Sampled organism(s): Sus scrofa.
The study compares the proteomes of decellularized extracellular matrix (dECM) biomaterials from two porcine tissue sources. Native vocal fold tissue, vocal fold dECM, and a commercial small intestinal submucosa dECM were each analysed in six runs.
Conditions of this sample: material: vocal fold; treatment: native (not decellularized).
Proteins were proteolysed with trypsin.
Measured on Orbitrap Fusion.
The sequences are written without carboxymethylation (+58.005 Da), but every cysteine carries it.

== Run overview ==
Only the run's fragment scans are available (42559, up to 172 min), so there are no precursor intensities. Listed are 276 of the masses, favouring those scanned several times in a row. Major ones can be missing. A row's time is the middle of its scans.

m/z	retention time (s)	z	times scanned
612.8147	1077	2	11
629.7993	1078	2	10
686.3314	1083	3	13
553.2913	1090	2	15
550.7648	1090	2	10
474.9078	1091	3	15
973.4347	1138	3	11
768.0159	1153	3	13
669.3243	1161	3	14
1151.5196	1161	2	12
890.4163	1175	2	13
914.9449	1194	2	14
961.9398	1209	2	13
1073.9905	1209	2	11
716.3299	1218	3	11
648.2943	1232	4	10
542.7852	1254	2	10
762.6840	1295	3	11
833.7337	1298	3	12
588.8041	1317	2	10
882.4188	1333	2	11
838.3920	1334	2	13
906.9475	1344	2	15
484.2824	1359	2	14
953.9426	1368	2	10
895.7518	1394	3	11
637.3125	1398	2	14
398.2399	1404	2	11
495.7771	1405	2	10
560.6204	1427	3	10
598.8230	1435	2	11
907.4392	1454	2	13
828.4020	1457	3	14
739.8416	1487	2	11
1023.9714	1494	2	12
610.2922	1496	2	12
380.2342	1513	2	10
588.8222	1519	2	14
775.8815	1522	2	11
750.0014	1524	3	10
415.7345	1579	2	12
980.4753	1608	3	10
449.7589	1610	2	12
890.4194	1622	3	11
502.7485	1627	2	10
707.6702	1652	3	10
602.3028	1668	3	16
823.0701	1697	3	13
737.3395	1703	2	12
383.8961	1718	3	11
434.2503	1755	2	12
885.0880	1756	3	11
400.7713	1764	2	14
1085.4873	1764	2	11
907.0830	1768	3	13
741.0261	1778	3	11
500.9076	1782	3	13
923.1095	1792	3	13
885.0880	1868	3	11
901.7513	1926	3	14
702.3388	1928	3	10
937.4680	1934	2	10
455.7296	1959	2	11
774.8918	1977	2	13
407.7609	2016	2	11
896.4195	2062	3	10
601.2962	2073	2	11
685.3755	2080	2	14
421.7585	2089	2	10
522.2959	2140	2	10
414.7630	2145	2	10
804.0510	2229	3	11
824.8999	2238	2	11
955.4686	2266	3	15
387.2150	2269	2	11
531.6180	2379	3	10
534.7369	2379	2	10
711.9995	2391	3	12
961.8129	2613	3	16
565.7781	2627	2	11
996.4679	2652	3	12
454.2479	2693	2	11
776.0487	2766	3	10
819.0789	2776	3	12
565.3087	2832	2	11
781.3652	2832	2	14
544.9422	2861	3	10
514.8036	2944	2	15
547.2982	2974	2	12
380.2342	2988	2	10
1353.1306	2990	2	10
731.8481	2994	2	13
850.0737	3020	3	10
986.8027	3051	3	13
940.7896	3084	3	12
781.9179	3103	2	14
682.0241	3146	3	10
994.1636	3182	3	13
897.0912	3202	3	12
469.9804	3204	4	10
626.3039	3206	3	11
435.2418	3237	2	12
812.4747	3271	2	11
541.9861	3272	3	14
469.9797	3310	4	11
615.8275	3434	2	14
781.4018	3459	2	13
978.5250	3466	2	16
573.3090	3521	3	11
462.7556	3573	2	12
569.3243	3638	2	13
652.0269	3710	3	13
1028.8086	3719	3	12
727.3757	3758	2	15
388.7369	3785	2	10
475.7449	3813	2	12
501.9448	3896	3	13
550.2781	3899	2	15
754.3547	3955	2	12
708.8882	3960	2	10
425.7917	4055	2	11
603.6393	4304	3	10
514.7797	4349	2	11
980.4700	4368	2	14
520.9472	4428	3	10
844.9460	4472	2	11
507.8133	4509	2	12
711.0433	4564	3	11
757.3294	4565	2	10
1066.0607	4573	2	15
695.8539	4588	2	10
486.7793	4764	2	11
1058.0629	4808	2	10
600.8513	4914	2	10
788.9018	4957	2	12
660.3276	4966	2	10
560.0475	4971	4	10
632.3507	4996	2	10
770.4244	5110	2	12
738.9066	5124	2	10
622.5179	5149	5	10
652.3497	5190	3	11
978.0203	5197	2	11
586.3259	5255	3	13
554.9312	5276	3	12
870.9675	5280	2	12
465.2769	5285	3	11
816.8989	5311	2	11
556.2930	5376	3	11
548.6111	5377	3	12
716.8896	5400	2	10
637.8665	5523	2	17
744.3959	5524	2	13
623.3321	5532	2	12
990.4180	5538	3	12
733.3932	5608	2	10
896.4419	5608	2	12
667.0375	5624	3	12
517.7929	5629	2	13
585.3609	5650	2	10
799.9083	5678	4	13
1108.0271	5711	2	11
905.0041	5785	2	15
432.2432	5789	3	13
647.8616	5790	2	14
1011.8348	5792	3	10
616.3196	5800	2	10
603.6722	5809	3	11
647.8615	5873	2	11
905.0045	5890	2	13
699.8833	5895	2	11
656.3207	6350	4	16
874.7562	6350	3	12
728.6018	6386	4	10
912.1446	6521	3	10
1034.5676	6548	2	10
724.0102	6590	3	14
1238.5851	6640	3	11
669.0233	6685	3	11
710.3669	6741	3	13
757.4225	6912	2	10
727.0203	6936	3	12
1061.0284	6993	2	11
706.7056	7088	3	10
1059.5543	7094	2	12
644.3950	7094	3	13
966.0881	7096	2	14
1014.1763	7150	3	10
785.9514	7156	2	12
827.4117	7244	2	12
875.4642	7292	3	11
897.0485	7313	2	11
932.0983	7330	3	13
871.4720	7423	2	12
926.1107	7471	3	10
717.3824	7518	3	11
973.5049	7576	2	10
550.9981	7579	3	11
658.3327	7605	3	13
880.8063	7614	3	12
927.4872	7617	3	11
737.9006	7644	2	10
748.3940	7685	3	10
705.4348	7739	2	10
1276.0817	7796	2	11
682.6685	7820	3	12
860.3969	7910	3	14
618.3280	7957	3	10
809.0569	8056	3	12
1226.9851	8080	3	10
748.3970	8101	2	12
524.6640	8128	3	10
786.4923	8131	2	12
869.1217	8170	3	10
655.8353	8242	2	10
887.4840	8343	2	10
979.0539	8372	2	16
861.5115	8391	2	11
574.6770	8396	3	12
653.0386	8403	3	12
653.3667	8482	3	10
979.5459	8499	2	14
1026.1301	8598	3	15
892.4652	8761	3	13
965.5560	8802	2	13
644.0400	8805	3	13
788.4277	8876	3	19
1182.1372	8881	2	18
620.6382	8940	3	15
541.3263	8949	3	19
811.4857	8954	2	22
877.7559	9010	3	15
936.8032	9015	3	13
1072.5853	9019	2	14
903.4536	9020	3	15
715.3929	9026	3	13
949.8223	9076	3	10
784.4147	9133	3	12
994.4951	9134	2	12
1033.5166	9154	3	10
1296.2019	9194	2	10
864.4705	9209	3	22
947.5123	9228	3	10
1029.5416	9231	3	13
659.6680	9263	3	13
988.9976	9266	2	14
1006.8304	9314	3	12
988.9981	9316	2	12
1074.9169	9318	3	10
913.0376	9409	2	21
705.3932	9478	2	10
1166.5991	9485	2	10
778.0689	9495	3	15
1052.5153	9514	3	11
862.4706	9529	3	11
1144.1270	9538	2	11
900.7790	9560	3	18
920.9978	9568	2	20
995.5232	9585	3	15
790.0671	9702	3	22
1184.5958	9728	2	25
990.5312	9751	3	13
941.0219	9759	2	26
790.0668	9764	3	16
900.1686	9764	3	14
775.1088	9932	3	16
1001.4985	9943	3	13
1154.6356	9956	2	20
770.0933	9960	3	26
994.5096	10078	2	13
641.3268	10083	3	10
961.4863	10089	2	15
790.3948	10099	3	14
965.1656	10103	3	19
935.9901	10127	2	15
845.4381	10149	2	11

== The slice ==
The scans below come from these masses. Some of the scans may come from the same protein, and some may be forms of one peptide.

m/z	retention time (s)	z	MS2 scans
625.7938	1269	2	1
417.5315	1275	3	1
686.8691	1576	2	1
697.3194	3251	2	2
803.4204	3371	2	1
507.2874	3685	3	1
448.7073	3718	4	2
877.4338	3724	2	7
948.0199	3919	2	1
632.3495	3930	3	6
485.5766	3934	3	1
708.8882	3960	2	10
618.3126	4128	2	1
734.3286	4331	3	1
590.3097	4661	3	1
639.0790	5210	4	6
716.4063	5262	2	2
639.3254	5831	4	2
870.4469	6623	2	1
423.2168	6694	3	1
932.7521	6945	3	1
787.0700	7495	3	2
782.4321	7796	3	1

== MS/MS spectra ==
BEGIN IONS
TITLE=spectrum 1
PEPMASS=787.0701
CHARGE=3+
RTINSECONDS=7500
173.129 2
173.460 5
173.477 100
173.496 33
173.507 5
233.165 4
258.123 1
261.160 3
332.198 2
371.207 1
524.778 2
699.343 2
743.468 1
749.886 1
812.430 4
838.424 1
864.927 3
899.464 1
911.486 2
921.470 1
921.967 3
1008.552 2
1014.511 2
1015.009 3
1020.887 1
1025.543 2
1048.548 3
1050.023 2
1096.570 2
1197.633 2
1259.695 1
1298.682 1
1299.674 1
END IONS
What each peak is: a_2 (233.165), b_2 (261.160), b_3 (332.198), y_6 (699.343), y_14²⁺ (749.886), y_7 (812.430), y_16²⁺ (864.927), y_8 (911.486), y_17²⁺ (921.470), y_17²⁺+i (921.967), y_18²⁺ (1014.511), y_18²⁺+i (1015.009), y_9 (1025.543), y_19²⁺ (1050.023), y_10 (1096.570), y_11 (1197.633), y_12 (1298.682), y_12+i (1299.674)
ID: FLAWLTEAETTANVLQDATHK (prob. 99%)

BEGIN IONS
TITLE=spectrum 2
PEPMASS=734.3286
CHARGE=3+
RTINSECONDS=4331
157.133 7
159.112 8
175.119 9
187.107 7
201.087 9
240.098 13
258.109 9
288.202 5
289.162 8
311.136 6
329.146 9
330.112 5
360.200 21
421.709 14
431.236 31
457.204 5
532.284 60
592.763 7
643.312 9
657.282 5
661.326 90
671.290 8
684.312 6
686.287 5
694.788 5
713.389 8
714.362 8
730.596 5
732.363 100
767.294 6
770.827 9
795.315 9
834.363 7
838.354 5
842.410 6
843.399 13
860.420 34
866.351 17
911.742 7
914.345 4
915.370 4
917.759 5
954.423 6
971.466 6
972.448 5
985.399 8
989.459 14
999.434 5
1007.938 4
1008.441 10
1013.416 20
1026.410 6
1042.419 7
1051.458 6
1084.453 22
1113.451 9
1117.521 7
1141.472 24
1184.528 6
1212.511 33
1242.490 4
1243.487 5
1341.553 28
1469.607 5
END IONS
What each peak is: a_2 (159.112), y_1 (175.119), b_2 (187.107), int. AE (201.087), int. EQ-H2O (240.098), int. EQ (258.109), y_2 (289.162), int. AEQ-H2O (311.136), int. AEQ (329.146), b_3-H2O (330.112), y_3 (360.200), y_8-H2O²⁺ (421.709), y_4 (431.236), y_5 (532.284), y_6-H2O (643.312), y_6 (661.326), y_7 (732.363), b_14²⁺ (770.827), b_6 (795.315), a_7 (838.354), y_8-H2O (842.410), y_8-NH3 (843.399), y_8 (860.420), b_7 (866.351), y_9 (989.459), y_18-NH3²⁺ (999.434), y_18²⁺ (1007.938), y_18²⁺+i (1008.441), b_8 (1013.416), y_19²⁺ (1051.458), b_9 (1084.453), y_11 (1117.521), b_10 (1141.472), b_11 (1212.511), b_12 (1341.553), b_13 (1469.607)
ID: VSCFYHAFAGAEQAETAANR (prob. 99%)

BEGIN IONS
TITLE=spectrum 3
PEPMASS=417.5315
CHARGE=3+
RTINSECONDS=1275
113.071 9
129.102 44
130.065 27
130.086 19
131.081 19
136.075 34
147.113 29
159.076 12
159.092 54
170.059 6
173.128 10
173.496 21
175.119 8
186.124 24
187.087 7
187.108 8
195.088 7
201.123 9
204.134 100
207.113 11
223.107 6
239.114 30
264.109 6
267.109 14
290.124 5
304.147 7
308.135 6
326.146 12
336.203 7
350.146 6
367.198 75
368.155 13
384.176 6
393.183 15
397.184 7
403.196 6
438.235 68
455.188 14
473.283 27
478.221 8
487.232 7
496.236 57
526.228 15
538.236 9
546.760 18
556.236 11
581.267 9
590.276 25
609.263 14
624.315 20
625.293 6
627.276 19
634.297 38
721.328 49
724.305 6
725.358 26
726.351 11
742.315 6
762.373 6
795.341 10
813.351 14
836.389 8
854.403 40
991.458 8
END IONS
What each peak is: y_1-H2O (129.102), y_1-NH3 (130.086), a_2 (131.081), immonium Y (136.075), y_1 (147.113), b_2 (159.076), immonium W (159.092), y_2-H2O (186.124), y_2-NH3 (187.108), y_2 (204.134), int. TH (239.114), int. HE (267.109), y_5-NH3²⁺ (304.147), int. STH-H2O (308.135), int. STH (326.146), int. THE-H2O (350.146), y_3 (367.198), int. THE (368.155), b_4 (397.184), y_4 (438.235), int. STHE (455.188), y_8-H2O²⁺ (487.232), y_8²⁺ (496.236), b_5 (526.228), y_9²⁺ (546.760), y_10-H2O²⁺ (581.267), y_10²⁺ (590.276), b_6-H2O (609.263), y_5 (624.315), b_6 (627.276), y_6 (725.358), b_7-H2O (795.341), b_7 (813.351), y_7-H2O (836.389), y_7 (854.403), y_8 (991.458)
ID: ASTHETWAYGK (prob. 99%)

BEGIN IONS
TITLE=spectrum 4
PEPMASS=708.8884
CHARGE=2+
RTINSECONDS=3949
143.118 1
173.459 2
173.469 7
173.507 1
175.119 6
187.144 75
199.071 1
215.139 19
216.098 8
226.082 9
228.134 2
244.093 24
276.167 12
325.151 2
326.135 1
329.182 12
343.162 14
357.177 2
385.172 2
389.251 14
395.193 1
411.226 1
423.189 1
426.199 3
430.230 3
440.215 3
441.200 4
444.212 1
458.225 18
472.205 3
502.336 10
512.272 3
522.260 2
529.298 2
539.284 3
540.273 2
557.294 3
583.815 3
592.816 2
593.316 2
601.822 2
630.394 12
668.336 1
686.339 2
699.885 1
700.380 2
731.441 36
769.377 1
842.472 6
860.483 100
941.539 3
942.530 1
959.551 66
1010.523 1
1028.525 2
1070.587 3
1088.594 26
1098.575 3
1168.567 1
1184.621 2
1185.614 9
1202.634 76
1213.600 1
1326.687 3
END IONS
What each peak is: y_1 (175.119), a_2 (187.144), b_2 (215.139), int. NE-CO (216.098), int. NE-H2O (226.082), int. IN (228.134), int. NE (244.093), y_2 (276.167), int. NEV-H2O (325.151), b_3 (329.182), int. NEV (343.162), int. INE (357.177), y_3 (389.251), a_4 (430.230), b_4-H2O (440.215), b_4-NH3 (441.200), b_4 (458.225), int. NEVE (472.205), y_4 (502.336), a_5 (529.298), b_5-H2O (539.284), b_5 (557.294), y_10-H2O²⁺ (592.816), y_10-H2O²⁺+i (593.316), y_10²⁺ (601.822), y_5 (630.394), b_6 (686.339), parent-H2O²⁺ (699.885), parent-NH3²⁺ (700.380), y_6 (731.441), b_7-H2O (769.377), y_7-H2O (842.472), y_7 (860.483), y_8-H2O (941.539), y_8-NH3 (942.530), y_8 (959.551), b_9-H2O (1010.523), b_9 (1028.525), y_9-H2O (1070.587), y_9 (1088.594), y_10-H2O (1184.621), y_10-NH3 (1185.614), y_10 (1202.634)
ID: TINEVETQILTR (prob. 99%)

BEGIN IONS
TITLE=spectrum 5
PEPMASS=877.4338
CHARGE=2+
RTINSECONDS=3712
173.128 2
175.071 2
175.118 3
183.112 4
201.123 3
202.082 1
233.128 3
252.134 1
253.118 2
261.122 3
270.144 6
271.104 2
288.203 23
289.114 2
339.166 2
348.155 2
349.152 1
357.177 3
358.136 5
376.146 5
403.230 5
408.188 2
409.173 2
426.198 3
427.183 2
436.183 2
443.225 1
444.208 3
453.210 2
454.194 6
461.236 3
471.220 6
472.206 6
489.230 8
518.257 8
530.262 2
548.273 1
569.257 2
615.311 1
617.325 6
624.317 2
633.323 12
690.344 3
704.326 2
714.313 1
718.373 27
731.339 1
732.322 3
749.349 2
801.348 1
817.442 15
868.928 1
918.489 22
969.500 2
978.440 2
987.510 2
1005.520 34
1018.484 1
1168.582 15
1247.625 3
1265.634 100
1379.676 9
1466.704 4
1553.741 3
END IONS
What each peak is: a_2 (173.128), int. SS (175.071), y_1 (175.118), b_2-H2O (183.112), b_2 (201.123), int. SN (202.082), int. PY-CO (233.128), int. PY (261.122), b_3-H2O (270.144), int. SSN-H2O (271.104), y_2 (288.203), int. SSN (289.114), int. PYS (348.155), b_4-H2O (357.177), int. SSSN (376.146), y_3 (403.230), a_5 (461.236), b_5-H2O (471.220), b_5-NH3 (472.206), b_5 (489.230), y_4 (518.257), int. PYSTV (548.273), b_6-NH3 (569.257), y_5 (617.325), y_11-H2O²⁺ (624.317), y_11²⁺ (633.323), y_12²⁺ (690.344), y_6 (718.373), b_7-H2O (731.339), b_7-NH3 (732.322), b_7 (749.349), y_7 (817.442), y_8 (918.489), y_9-H2O (987.510), y_9 (1005.520), b_10-H2O (1018.484), y_10 (1168.582), y_11-H2O (1247.625), y_11 (1265.634), y_12 (1379.676), y_13 (1466.704), y_14 (1553.741)
ID: ISSSNPYSTVTVDDIR (prob. 99%)

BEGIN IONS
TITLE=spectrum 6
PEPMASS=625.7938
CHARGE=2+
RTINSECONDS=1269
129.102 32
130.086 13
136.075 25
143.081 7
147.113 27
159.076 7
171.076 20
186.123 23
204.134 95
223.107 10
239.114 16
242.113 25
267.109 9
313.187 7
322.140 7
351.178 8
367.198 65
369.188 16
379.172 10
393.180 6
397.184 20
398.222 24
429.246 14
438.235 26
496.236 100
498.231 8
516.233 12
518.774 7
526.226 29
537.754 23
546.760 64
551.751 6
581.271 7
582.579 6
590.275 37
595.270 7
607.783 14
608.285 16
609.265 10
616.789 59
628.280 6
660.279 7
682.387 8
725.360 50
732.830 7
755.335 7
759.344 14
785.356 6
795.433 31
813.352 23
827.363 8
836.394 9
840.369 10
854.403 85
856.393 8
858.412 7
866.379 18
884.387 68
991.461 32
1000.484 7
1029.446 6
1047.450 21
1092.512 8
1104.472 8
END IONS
Same neutral mass as scan 3, at another charge and at about the same time. Shared peaks include that scan's y_3, y_4, y_6, y_7, y_8, y_8²⁺, y_9²⁺ and y_10²⁺.
What each peak is: y_1-H2O (129.102), y_1-NH3 (130.086), immonium Y (136.075), y_1 (147.113), b_2 (159.076), y_2-H2O (186.123), y_2 (204.134), int. TH (239.114), b_3-H2O (242.113), int. HE (267.109), y_3 (367.198), a_4 (369.188), b_4-H2O (379.172), b_4 (397.184), y_4 (438.235), y_8²⁺ (496.236), a_5 (498.231), b_5 (526.226), y_9-H2O²⁺ (537.754), y_9²⁺ (546.760), y_10-H2O²⁺ (581.271), y_10²⁺ (590.275), b_6-H2O (609.265), parent-H2O²⁺ (616.789), y_6 (725.360), a_7 (785.356), b_7 (813.352), y_7-H2O (836.394), y_7 (854.403), a_8 (856.393), b_8-H2O (866.379), b_8 (884.387), y_8 (991.461), b_9-H2O (1029.446), b_9 (1047.450), y_9 (1092.512), b_10 (1104.472)
ID: ASTHETWAYGK (prob. 99%)

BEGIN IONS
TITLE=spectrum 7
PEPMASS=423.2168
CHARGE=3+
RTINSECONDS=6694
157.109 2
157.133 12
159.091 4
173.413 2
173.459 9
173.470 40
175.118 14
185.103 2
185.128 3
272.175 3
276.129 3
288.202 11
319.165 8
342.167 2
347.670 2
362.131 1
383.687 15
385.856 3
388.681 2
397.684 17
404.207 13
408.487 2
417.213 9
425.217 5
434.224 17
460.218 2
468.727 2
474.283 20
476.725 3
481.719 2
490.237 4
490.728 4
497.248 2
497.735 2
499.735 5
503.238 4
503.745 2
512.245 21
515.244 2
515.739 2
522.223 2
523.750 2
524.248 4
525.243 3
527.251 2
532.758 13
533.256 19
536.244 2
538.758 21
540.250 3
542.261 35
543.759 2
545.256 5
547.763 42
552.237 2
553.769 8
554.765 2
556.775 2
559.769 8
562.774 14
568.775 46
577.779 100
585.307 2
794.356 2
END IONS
What each peak is: y_1-H2O (157.109), a_2 (157.133), immonium W (159.091), y_1 (175.118), b_2 (185.128), y_2 (288.202), parent-H2O³⁺ (417.213), y_6-H2O²⁺ (425.217), y_6²⁺ (434.224), y_3 (474.283), y_7-NH3²⁺ (490.237), y_8-H2O²⁺ (533.256), y_8²⁺ (542.261), y_9-H2O²⁺ (568.775), y_9²⁺ (577.779), b_7 (794.356)
ID: LASELLEWIR with a calcium ion in place of two protons (+37.947 Da) (unlocalised) (prob. 90%)

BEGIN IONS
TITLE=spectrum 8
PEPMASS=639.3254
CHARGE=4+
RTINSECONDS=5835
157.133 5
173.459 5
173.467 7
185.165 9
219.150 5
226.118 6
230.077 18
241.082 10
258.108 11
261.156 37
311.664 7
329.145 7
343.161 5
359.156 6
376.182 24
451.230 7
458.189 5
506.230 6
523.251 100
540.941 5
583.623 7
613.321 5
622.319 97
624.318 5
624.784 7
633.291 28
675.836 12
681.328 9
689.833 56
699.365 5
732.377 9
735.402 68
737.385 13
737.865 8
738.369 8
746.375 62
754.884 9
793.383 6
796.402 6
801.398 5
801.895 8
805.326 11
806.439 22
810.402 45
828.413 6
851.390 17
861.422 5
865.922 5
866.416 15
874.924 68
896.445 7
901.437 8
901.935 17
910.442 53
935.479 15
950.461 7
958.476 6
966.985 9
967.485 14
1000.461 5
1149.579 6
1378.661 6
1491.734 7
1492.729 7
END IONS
What each peak is: b_2 (230.077), int. QE (258.108), y_2 (261.156), y_5²⁺ (311.664), int. QEA (329.145), b_3 (343.161), y_3-NH3 (359.156), y_3 (376.182), b_4 (458.189), y_4-NH3 (506.230), y_4 (523.251), b_15³⁺ (583.623), y_5 (622.319), b_11-NH3²⁺ (624.784), b_11²⁺ (633.291), b_12-NH3²⁺ (681.328), b_12²⁺ (689.833), b_6 (699.365), y_6 (735.402), b_13-NH3²⁺ (737.865), b_13-NH3²⁺+i (738.369), b_13²⁺ (746.375), b_14-H2O²⁺ (801.398), b_14-NH3²⁺ (801.895), y_7 (806.439), b_14²⁺ (810.402), b_7 (828.413), b_15-H2O²⁺ (865.922), b_15-NH3²⁺ (866.416), b_15²⁺ (874.924), b_16-H2O²⁺ (901.437), b_16-NH3²⁺ (901.935), b_16²⁺ (910.442), y_8 (935.479), b_17-NH3²⁺ (958.476), b_17²⁺ (966.985), b_17²⁺+i (967.485), b_9 (1000.461), b_12 (1378.661), b_13 (1491.734), b_13+i (1492.729)
ID: NN[+0.9840]IDKLEGDHQLIQEALVFDNK (prob. 50%); N[+0.9840]NIDKLEGDHQLIQEALVFDNK (prob. 45%)

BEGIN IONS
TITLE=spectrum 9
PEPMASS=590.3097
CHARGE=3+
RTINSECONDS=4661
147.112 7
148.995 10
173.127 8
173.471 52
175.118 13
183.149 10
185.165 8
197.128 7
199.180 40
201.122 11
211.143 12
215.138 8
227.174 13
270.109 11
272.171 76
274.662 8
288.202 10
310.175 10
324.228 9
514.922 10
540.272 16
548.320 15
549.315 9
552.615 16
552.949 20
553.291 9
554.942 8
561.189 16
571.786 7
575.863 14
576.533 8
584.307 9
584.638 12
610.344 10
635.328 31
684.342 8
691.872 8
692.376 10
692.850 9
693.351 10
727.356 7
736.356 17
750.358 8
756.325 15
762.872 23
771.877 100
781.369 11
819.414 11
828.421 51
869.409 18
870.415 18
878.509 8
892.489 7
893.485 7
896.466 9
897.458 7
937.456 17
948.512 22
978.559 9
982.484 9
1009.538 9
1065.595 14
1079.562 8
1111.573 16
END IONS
What each peak is: y_1 (175.118), a_2 (199.180), b_2 (227.174), y_2 (288.202), y_13³⁺ (514.922), b_10-NH3²⁺ (549.315), y_14³⁺ (552.615), y_14³⁺+i (552.949), parent-H2O³⁺ (584.307), parent-NH3³⁺ (584.638), y_10²⁺ (635.328), y_11²⁺ (692.850), y_11²⁺+i (693.351), y_12-H2O²⁺ (727.356), y_12²⁺ (736.356), y_13-H2O²⁺ (762.872), y_13²⁺ (771.877), y_14-H2O²⁺ (819.414), y_14²⁺ (828.421)
ID: ILASDKPYILAEELR, carrying a calcium ion in place of two protons (+37.947 Da) at an undetermined site (prob. 90%)

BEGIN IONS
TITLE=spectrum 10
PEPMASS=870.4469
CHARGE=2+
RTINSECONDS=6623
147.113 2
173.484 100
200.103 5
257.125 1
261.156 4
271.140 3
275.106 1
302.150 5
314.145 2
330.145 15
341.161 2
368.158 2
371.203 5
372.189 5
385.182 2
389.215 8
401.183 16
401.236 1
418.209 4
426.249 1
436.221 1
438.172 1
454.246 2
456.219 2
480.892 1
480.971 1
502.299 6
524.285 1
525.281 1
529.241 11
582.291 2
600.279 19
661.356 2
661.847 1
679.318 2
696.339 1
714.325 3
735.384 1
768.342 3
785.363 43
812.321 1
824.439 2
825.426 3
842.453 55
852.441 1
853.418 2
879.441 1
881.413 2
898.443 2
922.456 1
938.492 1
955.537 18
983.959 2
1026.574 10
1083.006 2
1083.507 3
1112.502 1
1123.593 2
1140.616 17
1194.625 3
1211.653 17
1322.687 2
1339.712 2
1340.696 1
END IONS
What each peak is: y_1 (147.113), int. AQ (200.103), int. ANA (257.125), y_2 (261.156), int. AAQ (271.140), a_3 (302.150), int. QAN (314.145), b_3 (330.145), int. GPW (341.161), y_3-H2O (371.203), y_3-NH3 (372.189), int. AQAN (385.182), y_3 (389.215), b_4 (401.183), int. FAAQ (418.209), int. IGPW (454.246), y_4 (502.299), int. PWIQ (525.281), b_5 (529.241), b_6 (600.279), y_12-NH3²⁺ (661.847), b_7 (714.325), b_8 (785.363), y_7-NH3 (825.426), y_7 (842.453), b_9-NH3 (881.413), b_9 (898.443), y_8 (955.537), y_9 (1026.574), y_10-NH3 (1123.593), y_10 (1140.616), y_11-NH3 (1194.625), y_11 (1211.653), y_12-NH3 (1322.687), y_12 (1339.712)
ID: [-17.0265]-QFAAQANAIGPWIQNK (prob. 99%)

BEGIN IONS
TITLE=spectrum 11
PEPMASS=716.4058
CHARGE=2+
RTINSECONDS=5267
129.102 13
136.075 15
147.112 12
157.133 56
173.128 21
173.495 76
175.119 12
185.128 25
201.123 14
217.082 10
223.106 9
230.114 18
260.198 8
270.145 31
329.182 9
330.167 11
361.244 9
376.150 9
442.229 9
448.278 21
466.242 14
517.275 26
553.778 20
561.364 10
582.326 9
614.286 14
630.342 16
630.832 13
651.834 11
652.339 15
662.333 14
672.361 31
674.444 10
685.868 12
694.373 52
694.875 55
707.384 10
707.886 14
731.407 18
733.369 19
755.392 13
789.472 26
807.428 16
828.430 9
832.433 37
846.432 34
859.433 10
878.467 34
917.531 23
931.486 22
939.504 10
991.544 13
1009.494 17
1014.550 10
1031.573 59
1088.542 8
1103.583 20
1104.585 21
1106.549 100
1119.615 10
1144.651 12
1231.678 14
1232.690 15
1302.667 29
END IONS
What each peak is: y_1-H2O (129.102), y_1 (147.112), a_2 (173.128), b_2 (201.123), y_2 (260.198), b_3-H2O (270.145), y_3 (361.244), y_4 (448.278), y_5 (561.364), y_6 (674.444), parent-NH3²⁺ (707.886), y_7 (789.472), y_8 (917.531), y_9-NH3 (1014.550), y_9 (1031.573), y_10 (1144.651), y_11 (1231.678), y_11+i (1232.690)
ID: LSSLNQDLLSTLK (prob. 99%)

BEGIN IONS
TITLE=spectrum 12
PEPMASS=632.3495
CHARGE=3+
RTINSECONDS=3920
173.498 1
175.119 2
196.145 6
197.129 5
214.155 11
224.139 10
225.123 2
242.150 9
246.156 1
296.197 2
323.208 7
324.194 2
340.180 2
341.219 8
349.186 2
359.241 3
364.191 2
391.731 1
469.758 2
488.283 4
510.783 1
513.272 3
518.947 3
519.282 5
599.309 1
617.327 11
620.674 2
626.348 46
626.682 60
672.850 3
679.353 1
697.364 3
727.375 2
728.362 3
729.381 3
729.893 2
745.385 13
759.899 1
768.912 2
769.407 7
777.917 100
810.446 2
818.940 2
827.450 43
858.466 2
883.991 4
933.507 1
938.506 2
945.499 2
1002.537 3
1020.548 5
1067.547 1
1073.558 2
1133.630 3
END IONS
What each peak is: y_1 (175.119), int. VP (197.129), a_2 (214.155), b_2-H2O (224.139), b_2-NH3 (225.123), b_2 (242.150), y_2 (246.156), b_3-H2O (323.208), b_3-NH3 (324.194), b_3 (341.219), y_3 (359.241), y_6-H2O²⁺ (364.191), y_4 (488.283), b_9-NH3²⁺ (510.783), y_13³⁺ (518.947), y_13³⁺+i (519.282), y_5-H2O (599.309), y_5 (617.327), parent-H2O³⁺ (626.348), parent-H2O³⁺+i (626.682), y_11²⁺ (672.850), int. PIRDQS (697.364), y_6-H2O (727.375), y_6-NH3 (728.362), y_6 (745.385), b_13-H2O²⁺ (759.899), b_13²⁺ (768.912), y_13-NH3²⁺ (769.407), y_13²⁺ (777.917), y_14-NH3²⁺ (818.940), y_14²⁺ (827.450), y_7 (858.466), y_15²⁺ (883.991), b_8-NH3 (933.507), y_8 (945.499), b_9-NH3 (1020.548), y_9 (1073.558), b_10-NH3 (1133.630)
ID: QLVPIRDQSLQEELAR (prob. 99%)

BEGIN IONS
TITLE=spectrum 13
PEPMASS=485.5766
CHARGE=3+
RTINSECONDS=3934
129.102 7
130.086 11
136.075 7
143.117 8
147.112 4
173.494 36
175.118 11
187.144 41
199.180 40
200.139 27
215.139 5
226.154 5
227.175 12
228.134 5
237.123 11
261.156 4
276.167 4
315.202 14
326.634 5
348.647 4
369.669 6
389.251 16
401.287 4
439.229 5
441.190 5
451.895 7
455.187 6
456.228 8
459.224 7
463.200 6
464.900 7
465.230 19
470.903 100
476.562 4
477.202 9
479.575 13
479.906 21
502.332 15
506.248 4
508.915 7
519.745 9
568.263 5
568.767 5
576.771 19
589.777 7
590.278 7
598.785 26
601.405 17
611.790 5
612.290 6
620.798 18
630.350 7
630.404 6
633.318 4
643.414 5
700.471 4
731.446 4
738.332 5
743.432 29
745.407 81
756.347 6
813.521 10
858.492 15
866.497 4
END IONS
Relative to scan 4, the neutral mass is about 37.95 Da heavier. The peaks in common include that scan's b_2, y_1, y_2, y_3, y_4, y_5 and y_6. Shifted by that mass, divided by the ion's charge: scan 4's y_10²⁺ to 620.798.
What each peak is: y_1 (175.118), a_2 (187.144), b_2 (215.139), y_2 (276.167), y_3 (389.251), b_4-NH3 (441.190), y_11³⁺ (451.895), parent-H2O³⁺ (479.575), parent-NH3³⁺ (479.906), y_4 (502.332), y_10-H2O²⁺ (611.790), y_10-NH3²⁺ (612.290), y_10²⁺ (620.798), y_5 (630.404), y_6 (731.446)
ID: TINEVETQILTR with a calcium ion in place of two protons (+37.947 Da); the site is not settled (prob. 75%)

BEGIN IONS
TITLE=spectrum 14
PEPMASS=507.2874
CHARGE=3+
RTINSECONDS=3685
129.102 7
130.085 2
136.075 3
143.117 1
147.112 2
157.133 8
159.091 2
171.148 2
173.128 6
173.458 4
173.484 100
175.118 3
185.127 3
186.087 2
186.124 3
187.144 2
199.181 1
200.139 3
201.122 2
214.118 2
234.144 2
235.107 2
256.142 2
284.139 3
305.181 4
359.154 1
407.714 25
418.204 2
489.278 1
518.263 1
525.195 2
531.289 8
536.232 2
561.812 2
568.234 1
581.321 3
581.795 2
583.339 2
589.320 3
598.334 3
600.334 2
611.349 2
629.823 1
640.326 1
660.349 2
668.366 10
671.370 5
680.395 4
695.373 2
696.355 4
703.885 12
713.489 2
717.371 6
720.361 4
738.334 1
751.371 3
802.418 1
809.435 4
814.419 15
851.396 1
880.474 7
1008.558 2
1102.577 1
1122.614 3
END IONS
What each peak is: y_1-H2O (129.102), y_1-NH3 (130.085), immonium Y (136.075), y_1 (147.112), a_2 (157.133), b_2 (185.127), y_4-NH3²⁺ (201.122), y_2 (234.144), y_3 (305.181), y_10²⁺ (561.812), y_5 (581.321), y_11²⁺ (611.349), y_12²⁺ (668.366), y_13-NH3²⁺ (695.373), y_6 (696.355), y_13²⁺ (703.885), y_7 (809.435), y_8 (880.474), y_9 (1008.558), b_10 (1102.577), y_10 (1122.614)
ID: IANVNKALDYIASK (prob. 99%)

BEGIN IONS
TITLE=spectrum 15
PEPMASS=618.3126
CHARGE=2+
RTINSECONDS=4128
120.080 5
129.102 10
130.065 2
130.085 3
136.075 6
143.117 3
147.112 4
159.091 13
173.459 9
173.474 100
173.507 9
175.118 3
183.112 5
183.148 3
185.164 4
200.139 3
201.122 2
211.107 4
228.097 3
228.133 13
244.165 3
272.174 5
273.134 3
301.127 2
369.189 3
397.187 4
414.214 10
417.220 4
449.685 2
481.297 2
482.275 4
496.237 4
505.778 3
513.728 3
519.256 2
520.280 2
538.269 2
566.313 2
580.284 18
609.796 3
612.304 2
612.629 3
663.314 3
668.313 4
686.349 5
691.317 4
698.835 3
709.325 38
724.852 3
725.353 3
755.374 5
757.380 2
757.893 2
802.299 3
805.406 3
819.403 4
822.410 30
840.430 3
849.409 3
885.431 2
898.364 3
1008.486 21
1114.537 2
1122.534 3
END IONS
What each peak is: immonium Y (136.075), immonium W (159.091), y_1 (175.118), a_2 (200.139), b_2-NH3 (211.107), b_2 (228.133), int. NW-CO (273.134), int. NW (301.127), b_3-NH3 (397.187), b_3 (414.214), y_3 (417.220), y_7-NH3²⁺ (496.237), y_4 (580.284), parent-NH3²⁺ (609.796), y_5-H2O (691.317), y_5 (709.325), b_6 (819.403), y_6 (822.410), y_7 (1008.486), y_8 (1122.534)
ID: LNWLEYQNR (prob. 99%)

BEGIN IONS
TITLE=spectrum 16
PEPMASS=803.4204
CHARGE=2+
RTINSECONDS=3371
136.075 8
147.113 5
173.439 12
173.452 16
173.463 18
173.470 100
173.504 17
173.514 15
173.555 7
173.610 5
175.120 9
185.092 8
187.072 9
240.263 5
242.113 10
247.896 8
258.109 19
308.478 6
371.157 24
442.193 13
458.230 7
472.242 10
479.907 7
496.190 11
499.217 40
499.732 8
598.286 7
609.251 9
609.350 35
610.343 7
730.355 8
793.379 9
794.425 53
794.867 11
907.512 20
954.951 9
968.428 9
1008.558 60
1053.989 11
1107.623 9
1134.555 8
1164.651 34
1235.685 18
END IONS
What each peak is: y_1 (175.120), b_2 (185.092), int. GE (187.072), b_3 (242.113), int. AGE (258.109), b_4 (371.157), b_5 (442.193), b_6 (499.217), b_7 (598.286), y_5 (609.350), y_7 (794.425), y_8 (907.512), y_9 (1008.558), y_10 (1107.623), y_11 (1164.651), y_12 (1235.685)
ID: [+42.0106]-AAGEAGVTLGQPHLSR (prob. 99%)

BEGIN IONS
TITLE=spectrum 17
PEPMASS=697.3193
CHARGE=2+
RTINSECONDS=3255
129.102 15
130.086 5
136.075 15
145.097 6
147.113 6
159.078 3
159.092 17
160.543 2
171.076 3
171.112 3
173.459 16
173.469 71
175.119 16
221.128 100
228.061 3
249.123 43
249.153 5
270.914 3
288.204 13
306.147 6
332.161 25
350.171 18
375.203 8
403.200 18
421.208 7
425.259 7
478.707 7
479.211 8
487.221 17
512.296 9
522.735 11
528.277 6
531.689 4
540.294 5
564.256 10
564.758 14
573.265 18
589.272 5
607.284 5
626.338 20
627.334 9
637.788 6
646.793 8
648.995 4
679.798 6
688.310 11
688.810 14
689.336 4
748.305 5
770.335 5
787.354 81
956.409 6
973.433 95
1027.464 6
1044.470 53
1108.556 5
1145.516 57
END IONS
What each peak is: immonium W (159.092), y_1 (175.119), a_2 (221.128), b_2 (249.123), y_2 (288.204), b_3-H2O (332.161), b_3 (350.171), b_4-H2O (403.200), b_4 (421.208), y_3 (425.259), y_7-NH3²⁺ (478.707), y_7-NH3²⁺+i (479.211), y_7²⁺ (487.221), y_4 (512.296), y_8²⁺ (522.735), y_9-H2O²⁺ (564.256), y_9²⁺ (573.265), b_5-H2O (589.272), b_5 (607.284), y_5 (626.338), y_10-H2O²⁺ (637.788), y_10²⁺ (646.793), parent-H2O²⁺ (688.310), parent-NH3²⁺ (688.810), y_6 (787.354), y_7-NH3 (956.409), y_7 (973.433), y_8 (1044.470), y_9 (1145.516)
ID: TFTAWCNSHLR (prob. 99%)

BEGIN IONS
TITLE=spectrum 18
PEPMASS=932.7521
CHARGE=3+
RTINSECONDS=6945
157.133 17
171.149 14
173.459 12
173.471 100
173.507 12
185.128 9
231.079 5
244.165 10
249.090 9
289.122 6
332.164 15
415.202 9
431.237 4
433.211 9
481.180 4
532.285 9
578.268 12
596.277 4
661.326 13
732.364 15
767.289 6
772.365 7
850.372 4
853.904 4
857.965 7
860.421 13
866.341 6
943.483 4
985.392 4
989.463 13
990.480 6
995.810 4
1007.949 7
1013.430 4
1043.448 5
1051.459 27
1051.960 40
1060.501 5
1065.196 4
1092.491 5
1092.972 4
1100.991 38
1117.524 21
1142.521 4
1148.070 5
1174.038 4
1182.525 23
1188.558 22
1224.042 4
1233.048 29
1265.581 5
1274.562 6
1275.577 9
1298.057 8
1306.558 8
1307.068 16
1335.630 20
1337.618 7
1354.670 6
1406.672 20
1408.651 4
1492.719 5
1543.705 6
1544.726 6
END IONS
Relative to scan 2, this peptide measures about 595.27 Da heavier. The peaks in common include scan 2's y_5, y_6, y_7, y_8, y_9, y_11, y_18²⁺ and y_19²⁺.
What each peak is: a_2 (157.133), b_2 (185.128), int. M[+15.9949]T-H2O (231.079), int. M[+15.9949]T (249.090), b_3 (332.164), b_4-H2O (415.202), y_4 (431.237), b_4 (433.211), y_5 (532.285), b_5-H2O (578.268), b_5 (596.277), y_6 (661.326), y_7 (732.364), y_15²⁺ (772.365), y_16²⁺ (853.904), y_8 (860.421), y_9 (989.463), y_18²⁺ (1007.949), y_19²⁺ (1051.459), y_19²⁺+i (1051.960), y_10 (1060.501), y_20-NH3²⁺ (1092.491), y_20²⁺ (1100.991), y_11 (1117.524), y_21²⁺ (1182.525), y_12 (1188.558), y_22-H2O²⁺ (1224.042), y_22²⁺ (1233.048), y_23-CH4SO²⁺ (1274.562), y_23-NH3²⁺ (1298.057), y_23²⁺ (1306.558), y_23²⁺+i (1307.068), y_13 (1335.630), y_14 (1406.672), y_15 (1543.705)
ID: AIM[+15.9949]TYVSCFYHAFAGAEQAETAANR (prob. 99%)

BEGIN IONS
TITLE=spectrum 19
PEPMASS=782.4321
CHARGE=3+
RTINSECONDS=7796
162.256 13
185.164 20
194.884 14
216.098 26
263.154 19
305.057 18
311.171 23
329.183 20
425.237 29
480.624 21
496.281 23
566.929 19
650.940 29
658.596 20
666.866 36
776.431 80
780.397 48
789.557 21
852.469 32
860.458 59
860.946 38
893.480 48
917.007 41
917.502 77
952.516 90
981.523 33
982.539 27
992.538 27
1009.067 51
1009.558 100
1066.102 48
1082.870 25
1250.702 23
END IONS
What each peak is: b_2 (216.098), b_3-H2O (311.171), b_3 (329.183), b_4-NH3 (425.237), b_5-NH3 (496.281), parent-H2O³⁺ (776.431), y_6 (780.397), y_14²⁺ (860.458), y_7 (893.480), y_15²⁺ (917.007), y_15²⁺+i (917.502), y_16²⁺ (952.516), y_8 (992.538), y_17²⁺ (1009.067)
ID: QSILAIQNEVEKVIQSYNIR (prob. 90%)

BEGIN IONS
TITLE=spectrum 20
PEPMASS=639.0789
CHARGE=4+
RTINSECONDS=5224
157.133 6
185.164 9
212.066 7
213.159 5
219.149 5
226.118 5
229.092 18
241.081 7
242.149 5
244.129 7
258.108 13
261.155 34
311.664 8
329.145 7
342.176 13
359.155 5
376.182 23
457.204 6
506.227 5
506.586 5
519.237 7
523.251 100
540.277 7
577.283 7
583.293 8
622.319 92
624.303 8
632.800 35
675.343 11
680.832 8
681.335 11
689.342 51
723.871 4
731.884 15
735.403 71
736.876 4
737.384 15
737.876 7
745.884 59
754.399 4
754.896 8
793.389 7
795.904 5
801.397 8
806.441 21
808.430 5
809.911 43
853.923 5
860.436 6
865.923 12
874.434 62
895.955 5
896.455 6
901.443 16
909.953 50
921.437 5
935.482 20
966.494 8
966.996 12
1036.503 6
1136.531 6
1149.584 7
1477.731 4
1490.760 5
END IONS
What each peak is: int. LV-CO (185.164), b_2-NH3 (212.066), int. LV (213.159), b_2 (229.092), int. QL (242.149), y_2-NH3 (244.129), int. QE (258.108), y_2 (261.155), y_5²⁺ (311.664), int. QEA (329.145), b_3 (342.176), y_3-NH3 (359.155), y_3 (376.182), b_4 (457.204), y_4-NH3 (506.227), y_4 (523.251), b_14³⁺ (540.277), b_15³⁺ (583.293), y_5 (622.319), b_11²⁺ (632.800), b_12-NH3²⁺ (680.832), b_12-NH3²⁺+i (681.335), b_12²⁺ (689.342), y_6 (735.403), b_13-H2O²⁺ (736.876), b_13²⁺ (745.884), b_14-NH3²⁺ (801.397), y_7 (806.441), b_14²⁺ (809.911), b_15-NH3²⁺ (865.923), b_15²⁺ (874.434), b_16-NH3²⁺ (901.443), b_16²⁺ (909.953), y_8 (935.482), b_17²⁺ (966.494), b_17²⁺+i (966.996), b_10 (1136.531), b_13 (1490.760)
ID: NNIDKLEGDHQLIQEALVFDNK (prob. 99%)

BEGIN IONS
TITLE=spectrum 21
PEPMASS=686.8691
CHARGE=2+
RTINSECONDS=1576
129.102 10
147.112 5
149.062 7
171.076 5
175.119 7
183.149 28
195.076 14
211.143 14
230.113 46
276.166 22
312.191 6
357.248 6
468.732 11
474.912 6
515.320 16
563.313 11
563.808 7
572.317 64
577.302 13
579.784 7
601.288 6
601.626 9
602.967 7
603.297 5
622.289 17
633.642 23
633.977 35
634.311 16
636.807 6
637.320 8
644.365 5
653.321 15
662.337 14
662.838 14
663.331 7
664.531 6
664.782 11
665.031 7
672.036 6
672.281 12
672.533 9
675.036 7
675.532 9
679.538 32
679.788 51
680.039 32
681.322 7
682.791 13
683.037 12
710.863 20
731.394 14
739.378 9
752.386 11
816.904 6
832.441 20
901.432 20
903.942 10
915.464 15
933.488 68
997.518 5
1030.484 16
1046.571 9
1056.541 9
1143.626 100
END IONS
What each peak is: y_1-H2O (129.102), y_1 (147.112), b_2 (230.113), int. PIT (312.191), y_5 (515.320), y_11-H2O²⁺ (563.313), y_11-NH3²⁺ (563.808), y_11²⁺ (572.317), y_6 (644.365), y_7 (731.394), y_8 (832.441), y_9 (933.488), y_10 (1046.571), y_11 (1143.626)
ID: TQPITTSEPTAVK (prob. 99%)

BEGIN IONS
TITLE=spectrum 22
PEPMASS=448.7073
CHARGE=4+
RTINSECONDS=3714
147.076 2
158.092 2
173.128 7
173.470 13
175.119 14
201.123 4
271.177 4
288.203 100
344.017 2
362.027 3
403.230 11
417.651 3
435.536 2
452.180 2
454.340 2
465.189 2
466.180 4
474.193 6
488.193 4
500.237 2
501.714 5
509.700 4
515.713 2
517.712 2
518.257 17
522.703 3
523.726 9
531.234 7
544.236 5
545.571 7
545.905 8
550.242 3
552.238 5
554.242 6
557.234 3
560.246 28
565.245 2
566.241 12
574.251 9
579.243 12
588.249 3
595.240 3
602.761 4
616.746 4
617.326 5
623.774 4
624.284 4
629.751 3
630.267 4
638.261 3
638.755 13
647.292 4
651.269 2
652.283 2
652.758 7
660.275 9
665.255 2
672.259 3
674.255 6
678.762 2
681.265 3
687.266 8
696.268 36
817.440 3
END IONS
What each peak is: none
ID: none found

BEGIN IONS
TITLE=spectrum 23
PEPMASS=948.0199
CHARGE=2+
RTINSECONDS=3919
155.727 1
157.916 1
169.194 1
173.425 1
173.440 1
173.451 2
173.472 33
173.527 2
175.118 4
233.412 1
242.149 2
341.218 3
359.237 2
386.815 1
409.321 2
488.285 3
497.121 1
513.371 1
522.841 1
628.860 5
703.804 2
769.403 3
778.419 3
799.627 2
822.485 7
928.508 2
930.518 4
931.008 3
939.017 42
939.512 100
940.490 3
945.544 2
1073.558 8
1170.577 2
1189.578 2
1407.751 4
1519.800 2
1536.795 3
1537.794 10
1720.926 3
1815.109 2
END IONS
The same neutral mass as scan 12, in a different charge state and at about the same time. Shared peaks include scan 12's b_2, b_3, y_1, y_3, y_4 and y_9.
What each peak is: y_1 (175.118), b_2 (242.149), b_3 (341.218), y_3 (359.237), y_4 (488.285), y_13-NH3²⁺ (769.403), b_7 (822.485), parent-H2O²⁺ (939.017), parent-NH3²⁺ (939.512), y_9 (1073.558), y_10-H2O (1170.577), b_12 (1407.751), b_13-NH3 (1519.800), b_13 (1536.795), y_13-NH3 (1537.794), b_15 (1720.926)
ID: QLVPIRDQSLQEELAR (prob. 90%)

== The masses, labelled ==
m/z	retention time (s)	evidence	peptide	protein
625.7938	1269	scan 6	ASTHETWAYGK	ACTN2
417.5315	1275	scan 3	ASTHETWAYGK	ACTN2
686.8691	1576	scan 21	TQPITTSEPTAVK	DMD
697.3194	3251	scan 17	TFTAWCNSHLR	ACTN2
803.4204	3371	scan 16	[+42.0106]-AAGEAGVTLGQPHLSR	a variant or close relative of EIF2S3
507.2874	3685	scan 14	IANVNKALDYIASK	ACTN2
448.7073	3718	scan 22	unassigned	-
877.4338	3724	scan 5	ISSSNPYSTVTVDDIR	ACTN2
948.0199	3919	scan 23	QLVPIRDQSLQEELAR	ACTN2
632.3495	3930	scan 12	QLVPIRDQSLQEELAR	ACTN2
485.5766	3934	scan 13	TINEVETQILTR + a calcium ion in place of two protons (+37.947 Da) (site open) (uncertain)	ACTN2, if the peptide is right
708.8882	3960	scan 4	TINEVETQILTR	ACTN2
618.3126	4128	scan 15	LNWLEYQNR	DMD
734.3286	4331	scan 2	VSCFYHAFAGAEQAETAANR	ACTN2
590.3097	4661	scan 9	ILASDKPYILAEELR and a calcium ion in place of two protons (+37.947 Da), position not fixed by the fragments	ACTN2
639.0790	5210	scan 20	NNIDKLEGDHQLIQEALVFDNK	ACTN2
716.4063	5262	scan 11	LSSLNQDLLSTLK	DMD
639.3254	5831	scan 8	NN[+0.9840]IDKLEGDHQLIQEALVFDNK (site uncertain)	ACTN2
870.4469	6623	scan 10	[-17.0265]-QFAAQANAIGPWIQNK	ACTN2
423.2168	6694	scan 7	LASELLEWIR + a calcium ion in place of two protons (+37.947 Da) (site open)	ACTN2
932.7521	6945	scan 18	AIM[+15.9949]TYVSCFYHAFAGAEQAETAANR	ACTN2
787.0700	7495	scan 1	FLAWLTEAETTANVLQDATHK	DMD
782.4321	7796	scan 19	QSILAIQNEVEKVIQSYNIR	ACTN2

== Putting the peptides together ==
- Scans 1, 11, 15 and 21: 4 peptides of Dystrophin (DMD, Q5GN48). These scans cover residues 616-628, 819-827, 851-863 and 2690-2710 of its 3674 residues.
- Scans 2, 3, 4, 5, 6, 7, 8, 9, 10, 12, 14, 17, 18, 19, 20 and 23: 13 peptides of F-actin cross-linking protein (ACTN2, F1RHL9). These scans cover residues 43-53, 97-110, 244-268, 289-298, 410-420, 573-608, 616-631, 641-656, 690-711, 734-745 and 837-851 of its 894 residues. Scan 13 may belong here too.